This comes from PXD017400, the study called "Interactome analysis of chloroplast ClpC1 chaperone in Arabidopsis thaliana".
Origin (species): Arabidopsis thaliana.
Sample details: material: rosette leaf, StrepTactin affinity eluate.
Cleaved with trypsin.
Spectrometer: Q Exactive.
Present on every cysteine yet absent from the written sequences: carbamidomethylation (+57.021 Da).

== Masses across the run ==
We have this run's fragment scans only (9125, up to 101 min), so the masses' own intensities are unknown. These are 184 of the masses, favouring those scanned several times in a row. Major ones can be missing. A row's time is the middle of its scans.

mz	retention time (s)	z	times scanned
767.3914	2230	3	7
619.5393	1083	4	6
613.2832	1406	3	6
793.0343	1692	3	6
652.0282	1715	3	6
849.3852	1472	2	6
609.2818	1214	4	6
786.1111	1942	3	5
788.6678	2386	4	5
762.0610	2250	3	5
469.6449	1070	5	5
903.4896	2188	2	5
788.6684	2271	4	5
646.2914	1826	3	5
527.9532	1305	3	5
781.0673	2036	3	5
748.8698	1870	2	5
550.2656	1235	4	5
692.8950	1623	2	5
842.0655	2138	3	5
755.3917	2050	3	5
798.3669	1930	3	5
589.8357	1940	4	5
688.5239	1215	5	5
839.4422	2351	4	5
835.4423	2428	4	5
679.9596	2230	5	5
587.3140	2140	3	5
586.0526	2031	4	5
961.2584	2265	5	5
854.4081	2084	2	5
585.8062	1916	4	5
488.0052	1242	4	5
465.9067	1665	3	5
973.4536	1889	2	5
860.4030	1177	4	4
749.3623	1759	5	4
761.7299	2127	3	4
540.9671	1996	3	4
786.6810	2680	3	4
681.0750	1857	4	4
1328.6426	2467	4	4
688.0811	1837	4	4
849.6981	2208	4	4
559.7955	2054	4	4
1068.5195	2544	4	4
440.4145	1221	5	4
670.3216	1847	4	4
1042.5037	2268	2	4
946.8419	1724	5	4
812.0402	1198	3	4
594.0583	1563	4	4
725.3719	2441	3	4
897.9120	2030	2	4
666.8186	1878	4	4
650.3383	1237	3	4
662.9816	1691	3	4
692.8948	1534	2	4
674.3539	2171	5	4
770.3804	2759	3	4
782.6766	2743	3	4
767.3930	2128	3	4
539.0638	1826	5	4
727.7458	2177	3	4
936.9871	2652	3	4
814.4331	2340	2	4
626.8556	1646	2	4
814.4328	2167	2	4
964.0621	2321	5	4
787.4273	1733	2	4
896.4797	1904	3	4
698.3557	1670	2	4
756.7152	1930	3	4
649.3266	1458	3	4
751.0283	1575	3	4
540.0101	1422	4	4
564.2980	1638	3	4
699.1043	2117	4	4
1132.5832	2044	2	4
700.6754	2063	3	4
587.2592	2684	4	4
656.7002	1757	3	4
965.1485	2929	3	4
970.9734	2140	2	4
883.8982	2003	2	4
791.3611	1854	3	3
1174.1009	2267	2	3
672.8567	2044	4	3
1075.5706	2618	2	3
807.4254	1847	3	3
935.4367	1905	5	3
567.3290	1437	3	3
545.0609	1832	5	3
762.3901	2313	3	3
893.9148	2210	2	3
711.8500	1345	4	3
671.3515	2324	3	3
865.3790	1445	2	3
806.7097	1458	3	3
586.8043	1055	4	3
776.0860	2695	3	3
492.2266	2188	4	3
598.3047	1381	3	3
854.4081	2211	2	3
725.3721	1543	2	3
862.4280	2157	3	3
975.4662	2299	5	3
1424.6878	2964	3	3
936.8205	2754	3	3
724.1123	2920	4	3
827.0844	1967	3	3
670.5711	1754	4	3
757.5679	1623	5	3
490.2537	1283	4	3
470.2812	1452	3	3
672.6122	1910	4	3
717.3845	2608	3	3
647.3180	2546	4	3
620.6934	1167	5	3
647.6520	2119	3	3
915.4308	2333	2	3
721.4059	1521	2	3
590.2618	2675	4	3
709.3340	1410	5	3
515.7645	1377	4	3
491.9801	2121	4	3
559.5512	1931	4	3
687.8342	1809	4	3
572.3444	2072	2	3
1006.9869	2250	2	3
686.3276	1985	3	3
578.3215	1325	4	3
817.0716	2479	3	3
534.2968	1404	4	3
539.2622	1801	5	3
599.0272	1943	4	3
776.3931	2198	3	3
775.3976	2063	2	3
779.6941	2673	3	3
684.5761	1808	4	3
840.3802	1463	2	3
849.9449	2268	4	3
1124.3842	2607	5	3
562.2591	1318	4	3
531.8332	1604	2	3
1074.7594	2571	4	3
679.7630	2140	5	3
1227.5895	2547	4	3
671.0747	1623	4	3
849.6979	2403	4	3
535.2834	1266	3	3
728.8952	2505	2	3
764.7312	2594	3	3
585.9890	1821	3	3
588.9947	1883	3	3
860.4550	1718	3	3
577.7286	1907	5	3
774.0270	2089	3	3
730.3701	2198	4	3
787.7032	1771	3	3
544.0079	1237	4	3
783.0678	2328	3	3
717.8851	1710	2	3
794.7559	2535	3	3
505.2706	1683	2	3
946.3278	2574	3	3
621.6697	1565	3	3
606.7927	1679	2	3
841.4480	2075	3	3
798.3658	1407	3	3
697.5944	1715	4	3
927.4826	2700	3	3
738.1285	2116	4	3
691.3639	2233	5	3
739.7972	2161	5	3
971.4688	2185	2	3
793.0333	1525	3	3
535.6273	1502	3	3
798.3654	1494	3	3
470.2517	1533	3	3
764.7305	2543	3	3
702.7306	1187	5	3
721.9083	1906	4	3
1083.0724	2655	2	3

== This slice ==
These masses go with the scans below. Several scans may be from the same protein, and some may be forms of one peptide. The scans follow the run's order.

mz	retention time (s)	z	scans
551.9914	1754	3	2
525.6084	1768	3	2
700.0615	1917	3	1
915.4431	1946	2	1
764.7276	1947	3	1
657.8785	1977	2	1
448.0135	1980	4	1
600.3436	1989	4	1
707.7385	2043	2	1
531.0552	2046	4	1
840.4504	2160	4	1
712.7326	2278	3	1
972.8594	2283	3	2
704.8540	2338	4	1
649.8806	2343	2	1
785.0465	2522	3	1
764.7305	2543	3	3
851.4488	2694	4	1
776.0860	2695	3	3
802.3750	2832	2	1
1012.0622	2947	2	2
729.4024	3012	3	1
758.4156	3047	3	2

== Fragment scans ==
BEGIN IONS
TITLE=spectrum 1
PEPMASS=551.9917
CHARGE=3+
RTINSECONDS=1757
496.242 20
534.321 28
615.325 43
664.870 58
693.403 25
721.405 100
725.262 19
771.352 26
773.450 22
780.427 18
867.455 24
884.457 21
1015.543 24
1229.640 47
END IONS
What it could be:
1. IVIVDVDENRLAVAK | 0.90
Annotated peaks: y13^2 at 721.405, y12^2 at 664.870, y11 at 1229.640, y11^2 at 615.325, y9 at 1015.543

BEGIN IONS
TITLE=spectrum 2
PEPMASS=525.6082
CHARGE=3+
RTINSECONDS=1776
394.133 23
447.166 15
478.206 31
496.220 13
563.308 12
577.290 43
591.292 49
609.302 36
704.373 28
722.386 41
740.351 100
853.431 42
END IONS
What it could be:
1. EQHTLIIYDDLSK | 0.90
Annotated peaks: y6 at 740.351, b5-18 at 591.292, y5 at 577.290, y7 at 853.431, b6 at 722.386, b5 at 609.302, b4-18 at 478.206, b6-18 at 704.373, b4 at 496.220

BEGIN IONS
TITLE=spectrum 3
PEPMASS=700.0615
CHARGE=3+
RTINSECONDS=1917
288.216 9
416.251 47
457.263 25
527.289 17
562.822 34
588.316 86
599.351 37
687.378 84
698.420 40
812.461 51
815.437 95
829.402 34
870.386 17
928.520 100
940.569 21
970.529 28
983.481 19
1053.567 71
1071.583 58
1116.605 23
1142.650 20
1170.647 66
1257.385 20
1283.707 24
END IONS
What it could be:
1. REVTIVNTGTVLQVGDGIAR | 0.99
Annotated peaks: y9 at 928.520, y8 at 815.437, y6 at 588.316, y7 at 687.378, b10-18 at 1053.567, b11 at 1170.647, b10 at 1071.583, b7 at 812.461, b6 at 698.420, b5 at 599.351, b9 at 970.529, b8^2 at 457.263, a11 at 1142.650, b10-18^2 at 527.289

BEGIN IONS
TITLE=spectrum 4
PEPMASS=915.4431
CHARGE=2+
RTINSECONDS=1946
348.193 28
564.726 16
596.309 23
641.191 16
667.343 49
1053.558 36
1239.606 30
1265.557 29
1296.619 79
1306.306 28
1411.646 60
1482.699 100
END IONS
What it could be:
1. TFVADGGECLIAQSYAK | 0.90
Annotated peaks: y14 at 1482.699, y12 at 1296.619, y13 at 1411.646, y6 at 667.343, y9 at 1053.558, y11 at 1239.606, b3 at 348.193, y5 at 596.309

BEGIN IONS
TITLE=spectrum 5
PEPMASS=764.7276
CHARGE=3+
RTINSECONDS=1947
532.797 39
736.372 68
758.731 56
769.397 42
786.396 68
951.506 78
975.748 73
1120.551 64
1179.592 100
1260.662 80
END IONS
What it could be:
1. EQHTLIIYDDLSKQAQAYR | 0.60
Annotated peaks: y10 at 1179.592, y8 at 951.506, y6 at 736.372, parent-18^3 at 758.731, y9^2 at 532.797

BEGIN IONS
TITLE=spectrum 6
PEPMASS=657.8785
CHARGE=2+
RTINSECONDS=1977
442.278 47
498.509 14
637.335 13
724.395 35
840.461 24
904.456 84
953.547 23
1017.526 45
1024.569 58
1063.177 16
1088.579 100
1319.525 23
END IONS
What it could be:
1. LIAIDSM(+15.99)IPIGR | 0.90
Annotated peaks: y10 at 1088.579, y8 at 904.456, y4 at 442.278, y9 at 1017.526, y8-64 at 840.461, y9-64 at 953.547

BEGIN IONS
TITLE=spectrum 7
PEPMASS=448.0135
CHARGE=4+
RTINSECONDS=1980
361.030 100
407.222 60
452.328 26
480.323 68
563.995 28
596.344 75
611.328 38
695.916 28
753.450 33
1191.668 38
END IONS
What it could be:
1. VADLAKPLKELGFPYK | 0.90
Annotated peaks: y10^2 at 596.344, y3 at 407.222, y10 at 1191.668, y5 at 611.328, y12^2 at 695.916, y15^3 at 563.995

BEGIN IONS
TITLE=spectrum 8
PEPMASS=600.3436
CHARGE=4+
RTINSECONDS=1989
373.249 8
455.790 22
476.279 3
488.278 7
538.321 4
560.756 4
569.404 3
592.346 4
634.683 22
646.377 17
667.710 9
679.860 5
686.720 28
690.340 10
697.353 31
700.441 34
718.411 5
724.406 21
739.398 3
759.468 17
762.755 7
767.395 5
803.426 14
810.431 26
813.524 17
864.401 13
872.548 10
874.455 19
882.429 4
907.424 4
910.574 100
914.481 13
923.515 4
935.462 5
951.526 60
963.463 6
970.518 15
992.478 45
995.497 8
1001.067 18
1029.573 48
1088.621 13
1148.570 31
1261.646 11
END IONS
What it could be:
1. INLGVGAYRTEEGKPLVLDVVR | 0.90
Annotated peaks: y8 at 910.574, y17^2 at 951.526, y19^2 at 1029.573, y6 at 700.441, y19^3 at 686.720, y8^2 at 455.790, y17^3 at 634.683, y20^3 at 724.406, y18^2 at 1001.067, y7 at 813.524, y18^3 at 667.710, y3 at 373.249, y4 at 488.278, int PLVLD at 538.321

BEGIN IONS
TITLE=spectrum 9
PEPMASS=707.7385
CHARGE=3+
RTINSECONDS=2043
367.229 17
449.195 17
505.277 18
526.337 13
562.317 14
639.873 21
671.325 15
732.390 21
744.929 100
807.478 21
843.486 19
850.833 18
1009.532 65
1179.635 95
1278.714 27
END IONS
What it could be:
1. VKEYIPIVGISDFNKLSAK | 0.90
Annotated peaks: y14^2 at 744.929, y11 at 1179.635, y9 at 1009.532, y12 at 1278.714, y7 at 807.478, b7 at 843.486, y9^2 at 505.277

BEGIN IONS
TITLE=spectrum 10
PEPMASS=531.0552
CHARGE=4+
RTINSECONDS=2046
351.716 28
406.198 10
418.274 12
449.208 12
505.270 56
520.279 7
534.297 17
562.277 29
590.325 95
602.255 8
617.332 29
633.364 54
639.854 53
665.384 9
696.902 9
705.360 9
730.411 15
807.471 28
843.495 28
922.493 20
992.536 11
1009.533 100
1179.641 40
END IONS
The same neutral mass as scan 9, in a different charge state and at about the same time. Shared peaks include that scan's b7, y7, y9, y9^2 and y11.
What it could be:
1. VKEYIPIVGISDFNKLSAK | 0.99
Annotated peaks: y9 at 1009.533, y11^2 at 590.325, y9^2 at 505.270, b5 at 633.364, y12^2 at 639.854, y11 at 1179.641, b7 at 843.495, y7 at 807.471, y8 at 922.493, b6 at 730.411, y4 at 418.274, int EYI at 406.198, b4 at 520.279

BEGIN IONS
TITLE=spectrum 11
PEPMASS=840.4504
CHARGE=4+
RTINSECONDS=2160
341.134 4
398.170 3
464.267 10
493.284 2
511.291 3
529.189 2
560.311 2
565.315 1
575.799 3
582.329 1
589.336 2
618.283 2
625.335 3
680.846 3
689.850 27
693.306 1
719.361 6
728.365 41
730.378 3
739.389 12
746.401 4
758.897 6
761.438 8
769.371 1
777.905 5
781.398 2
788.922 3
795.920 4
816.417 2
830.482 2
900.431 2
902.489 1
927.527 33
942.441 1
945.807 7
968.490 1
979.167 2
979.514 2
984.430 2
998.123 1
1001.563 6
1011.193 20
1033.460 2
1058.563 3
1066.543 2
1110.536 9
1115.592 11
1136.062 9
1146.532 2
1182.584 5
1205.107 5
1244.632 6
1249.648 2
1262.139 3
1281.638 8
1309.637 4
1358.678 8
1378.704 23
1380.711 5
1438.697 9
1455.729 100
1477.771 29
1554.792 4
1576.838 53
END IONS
What it could be:
1. LTIPVNTVIHPEYVEVVPNEGMPLQKDQAK | 0.90
Annotated peaks: y13 at 1455.729, y13^2 at 728.365, y8 at 927.527, y27^3 at 1011.193, y10 at 1115.592, y8^2 at 464.267, y13-17 at 1438.697, y20^2 at 1136.062, y12 at 1358.678, y25^3 at 945.807, y11 at 1244.632, y13-18^2 at 719.361, y14^2 at 777.905, y14 at 1554.792, int PNEG at 398.170, y9 at 1058.563, int PVNTV at 511.291, y5 at 589.336, y7 at 830.482, int PLQKD at 582.329

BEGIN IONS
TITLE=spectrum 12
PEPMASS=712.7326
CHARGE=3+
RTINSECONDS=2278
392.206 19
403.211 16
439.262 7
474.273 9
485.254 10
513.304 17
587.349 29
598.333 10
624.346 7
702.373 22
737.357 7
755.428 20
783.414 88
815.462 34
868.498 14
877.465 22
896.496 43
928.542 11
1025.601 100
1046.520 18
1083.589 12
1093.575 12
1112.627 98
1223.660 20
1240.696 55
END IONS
What it could be:
1. ARDAALNAIQSPLLDIGIER | 0.99
Annotated peaks: y9 at 1025.601, y10 at 1112.627, b8 at 783.414, y11 at 1240.696, b9 at 896.496, y7 at 815.462, y5 at 587.349, y6 at 702.373, y11-17 at 1223.660, b8^2 at 392.206, y9^2 at 513.304, a9 at 868.498, b11-18 at 1093.575, y8 at 928.542, b6 at 598.333, b5 at 485.254, y4 at 474.273

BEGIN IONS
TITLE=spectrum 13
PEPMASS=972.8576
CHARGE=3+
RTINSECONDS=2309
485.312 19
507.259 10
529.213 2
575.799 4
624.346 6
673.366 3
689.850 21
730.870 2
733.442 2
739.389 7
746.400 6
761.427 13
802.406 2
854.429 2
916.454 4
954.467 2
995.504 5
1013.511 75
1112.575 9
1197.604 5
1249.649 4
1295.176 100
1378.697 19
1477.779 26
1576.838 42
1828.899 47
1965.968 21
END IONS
Relative to scan 11, this peptide measures about 442.22 Da lighter. Shifted by that mass: that scan's y8 to 485.312 (y4 here), y10 to 673.366 (y6 here), y11 to 802.406 (y7 here), y12 to 916.454 (y8 here), y13 to 1013.511 (y9 here).
What it could be:
1. LTIPVNTVIHPEYVEVVPNEGMPLQK | 0.90
Annotated peaks: y23^2 at 1295.176, y9 at 1013.511, y16 at 1828.899, b13 at 1477.779, y17 at 1965.968, y4 at 485.312, y9^2 at 507.259, y10 at 1112.575, y9-18 at 995.504, y8 at 916.454, y6 at 673.366, y7 at 802.406

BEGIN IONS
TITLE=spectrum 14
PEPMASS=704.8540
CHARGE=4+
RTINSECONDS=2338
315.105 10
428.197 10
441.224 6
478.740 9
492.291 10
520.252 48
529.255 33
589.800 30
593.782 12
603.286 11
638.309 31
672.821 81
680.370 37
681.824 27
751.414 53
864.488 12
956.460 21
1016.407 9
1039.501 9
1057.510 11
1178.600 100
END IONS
What it could be:
1. RFHEETGVTFASLYPGCIASTGLFR | 0.90
Annotated peaks: y11 at 1178.600, b12-18^2 at 672.821, y7 at 751.414, b9-18^2 at 520.252, y6 at 680.370, b9^2 at 529.255, b11^2 at 638.309, y11^2 at 589.800, b12^2 at 681.824, b8 at 956.460, y8 at 864.488, b10-18^2 at 593.782, b9 at 1057.510, int PGCI at 428.197, y4 at 492.291, b9-18 at 1039.501, b8^2 at 478.740

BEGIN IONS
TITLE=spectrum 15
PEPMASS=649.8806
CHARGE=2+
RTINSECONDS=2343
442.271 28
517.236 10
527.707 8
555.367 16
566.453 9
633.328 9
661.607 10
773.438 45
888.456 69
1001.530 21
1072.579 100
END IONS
Relative to scan 6, this peptide measures about 16.00 Da lighter. Recurring here: that scan's y4. Shifted by that mass: that scan's y8 to 888.456, y9 to 1001.530, y10 to 1072.579.
What it could be:
1. LIAIDSMIPIGR | 0.99
Annotated peaks: y10 at 1072.579, y8 at 888.456, y7 at 773.438, y4 at 442.271, y9 at 1001.530, y5 at 555.367

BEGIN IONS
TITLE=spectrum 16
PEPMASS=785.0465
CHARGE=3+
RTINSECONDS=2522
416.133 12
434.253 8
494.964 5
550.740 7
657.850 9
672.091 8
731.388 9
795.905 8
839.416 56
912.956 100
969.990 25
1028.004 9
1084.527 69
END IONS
What it could be:
1. NADDIFSEFFGVSR(+14.02)PSGPSGPR | 0.30
Annotated peaks: y17^2 at 912.956, y20^2 at 1084.527, y16^2 at 839.416, y14^2 at 731.388, y13^2 at 657.850, y15^2 at 795.905

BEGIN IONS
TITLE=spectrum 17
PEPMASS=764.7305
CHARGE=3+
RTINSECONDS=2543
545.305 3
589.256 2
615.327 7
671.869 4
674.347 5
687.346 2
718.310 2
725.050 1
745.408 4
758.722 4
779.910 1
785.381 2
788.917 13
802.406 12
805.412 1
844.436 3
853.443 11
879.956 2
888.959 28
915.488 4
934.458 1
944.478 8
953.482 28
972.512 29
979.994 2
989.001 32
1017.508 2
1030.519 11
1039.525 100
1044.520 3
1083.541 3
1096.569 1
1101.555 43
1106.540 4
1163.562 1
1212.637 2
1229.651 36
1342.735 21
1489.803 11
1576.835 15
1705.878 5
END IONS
What it could be:
1. TLTAEAESFLKEGIQEQLER | 0.99
Annotated peaks: y18^2 at 1039.525, y9 at 1101.555, y10 at 1229.651, y17^2 at 989.001, y8 at 972.512, y15^2 at 888.959, y16^2 at 953.482, y11 at 1342.735, y13 at 1576.835, y13^2 at 788.917, y6 at 802.406, y14^2 at 853.443, y12 at 1489.803, y18-18^2 at 1030.519, y16-18^2 at 944.478, y10^2 at 615.327, y5 at 674.347, y14 at 1705.878, y12^2 at 745.408, y11^2 at 671.869, y7 at 915.488, parent-18^3 at 758.722, y4 at 545.305, y9-18 at 1083.541, y14-18^2 at 844.436, y17-18^2 at 979.994, y15-18^2 at 879.956, y13-18^2 at 779.910

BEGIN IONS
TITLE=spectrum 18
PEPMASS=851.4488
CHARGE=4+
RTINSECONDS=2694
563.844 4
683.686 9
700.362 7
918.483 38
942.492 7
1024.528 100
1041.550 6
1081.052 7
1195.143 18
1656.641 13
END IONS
What it could be:
1. GGSPGDLFAVIEVIPDPVLKRDDTNILYTCK | 0.60
Annotated peaks: y17^2 at 1024.528, y15^2 at 918.483, y20^2 at 1195.143, y18^2 at 1081.052

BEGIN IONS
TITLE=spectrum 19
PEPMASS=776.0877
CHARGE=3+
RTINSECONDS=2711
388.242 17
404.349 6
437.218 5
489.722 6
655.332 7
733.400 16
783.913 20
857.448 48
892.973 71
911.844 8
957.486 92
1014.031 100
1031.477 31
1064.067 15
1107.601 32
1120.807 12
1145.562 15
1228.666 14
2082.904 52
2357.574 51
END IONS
What it could be:
1. ISVLEAFTGYTVNLTTLDGRR | 0.90
Annotated peaks: y18^2 at 1014.031, y17^2 at 957.486, y16^2 at 892.973, y15^2 at 857.448, y14^2 at 783.913, y3 at 388.242, y13^2 at 733.400, y11-17 at 1228.666

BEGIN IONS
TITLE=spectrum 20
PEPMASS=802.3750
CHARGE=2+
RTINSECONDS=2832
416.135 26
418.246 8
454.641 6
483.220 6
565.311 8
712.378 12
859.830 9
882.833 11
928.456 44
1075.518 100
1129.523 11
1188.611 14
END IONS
What it could be:
1. NADDIFSEFFGVSR | 0.90
Annotated peaks: y9 at 1075.518, y8 at 928.456, b4 at 416.135, y10 at 1188.611, y6 at 712.378, y4 at 418.246, y5 at 565.311

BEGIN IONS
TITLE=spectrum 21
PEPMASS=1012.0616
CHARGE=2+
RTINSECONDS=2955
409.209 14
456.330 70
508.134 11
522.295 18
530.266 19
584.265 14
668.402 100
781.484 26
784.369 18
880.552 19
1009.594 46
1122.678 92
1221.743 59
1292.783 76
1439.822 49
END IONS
What it could be:
1. GGSPGDLFAVIEVIPDPVLK | 0.90
Annotated peaks: y6 at 668.402, y10 at 1122.678, y12 at 1292.783, y11 at 1221.743, y9 at 1009.594, y7 at 781.484, y8 at 880.552, int PDPVL at 522.295, b9-18 at 784.369, b7 at 584.265, int PDPV at 409.209

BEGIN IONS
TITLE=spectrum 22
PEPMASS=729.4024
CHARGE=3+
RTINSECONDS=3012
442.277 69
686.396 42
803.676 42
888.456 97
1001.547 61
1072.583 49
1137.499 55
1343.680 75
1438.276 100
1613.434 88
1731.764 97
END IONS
What it could be:
1. VYEPLQTGLIAIDSMIPIGR | 0.90
Annotated peaks: b8 at 888.456, y4 at 442.277, b9 at 1001.547, y10 at 1072.583, y6 at 686.396

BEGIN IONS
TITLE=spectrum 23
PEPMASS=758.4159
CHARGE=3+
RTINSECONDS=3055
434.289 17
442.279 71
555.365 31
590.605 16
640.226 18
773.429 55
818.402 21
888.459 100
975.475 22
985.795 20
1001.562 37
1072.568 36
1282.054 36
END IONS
Compared with scan 22, this peptide measures about 87.04 Da heavier. The peaks in common include scan 22's y4 and y10. Moved by the same mass: scan 22's b8 to 975.475 (b9 here), y6 to 773.429 (y7 here).
What it could be:
1. SVYEPLQTGLIAIDSMIPIGR | 0.90
Annotated peaks: y8 at 888.459, y4 at 442.279, y7 at 773.429, y9 at 1001.562, y10 at 1072.568, y5 at 555.365, b9 at 975.475

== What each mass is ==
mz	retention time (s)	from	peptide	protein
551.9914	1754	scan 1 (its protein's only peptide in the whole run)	IVIVDVDENRLAVAK	SDH (rests on one peptide)
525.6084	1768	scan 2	EQHTLIIYDDLSK	atpA
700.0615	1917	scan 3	REVTIVNTGTVLQVGDGIAR	atpA
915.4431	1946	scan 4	TFVADGGECLIAQSYAK	ASP2
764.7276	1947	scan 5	EQHTLIIYDDLSKQAQAYR (uncertain)	atpA, if the peptide is right
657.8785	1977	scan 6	LIAIDSM(+15.99)IPIGR	atpA
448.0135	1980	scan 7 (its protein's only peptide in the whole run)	VADLAKPLKELGFPYK	PHOS32 (rests on one peptide)
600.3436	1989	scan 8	INLGVGAYRTEEGKPLVLDVVR	ASP2
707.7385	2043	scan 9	VKEYIPIVGISDFNKLSAK	ASP2
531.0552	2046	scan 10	VKEYIPIVGISDFNKLSAK	ASP2
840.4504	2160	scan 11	LTIPVNTVIHPEYVEVVPNEGMPLQKDQAK	At2g20550 (Q9SIL4)
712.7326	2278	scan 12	ARDAALNAIQSPLLDIGIER	FTSZ2-1 (or a close relative)
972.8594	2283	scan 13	LTIPVNTVIHPEYVEVVPNEGMPLQK	At2g20550 (Q9SIL4)
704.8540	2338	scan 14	RFHEETGVTFASLYPGCIASTGLFR	PORB
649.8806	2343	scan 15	LIAIDSMIPIGR	atpA
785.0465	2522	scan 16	NADDIFSEFFGVSR(+14.02)PSGPSGPR (only a guess)	At2g20550 (Q9SIL4), if the peptide is right
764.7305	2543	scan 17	TLTAEAESFLKEGIQEQLER	atpA
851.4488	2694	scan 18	GGSPGDLFAVIEVIPDPVLKRDDTNILYTCK (uncertain)	Uncharacterized protein (A0A5S9Y0X2), if the peptide is right
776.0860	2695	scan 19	ISVLEAFTGYTVNLTTLDGRR	At2g20550 (Q9SIL4)
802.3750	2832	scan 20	NADDIFSEFFGVSR	At2g20550 (Q9SIL4)
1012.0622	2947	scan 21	GGSPGDLFAVIEVIPDPVLK	Uncharacterized protein (A0A5S9Y0X2)
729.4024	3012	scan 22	VYEPLQTGLIAIDSMIPIGR	atpA
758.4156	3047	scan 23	SVYEPLQTGLIAIDSMIPIGR	atpA

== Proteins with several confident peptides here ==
- Scans 2, 3, 6, 15, 17, 22 and 23: 6 peptides of ATP synthase subunit alpha, chloroplastic (atpA, P56757). These scans cover residues 22-41, 142-162, 254-266 and 481-500 of its 507 residues. Scan 5 may belong here too.
- Scans 4, 8, 9 and 10: 3 peptides of Aspartate aminotransferase, cytoplasmic isozyme 1 (ASP2, P46645). These scans cover residues 32-53, 66-84 and 235-251 of its 405 residues.
- Scans 11, 13, 19 and 20: 4 peptides of At2g20550 (At2g20550, Q9SIL4). These scans cover residues 6-19 and 205-255 of its 284 residues. Scan 16 may belong here too.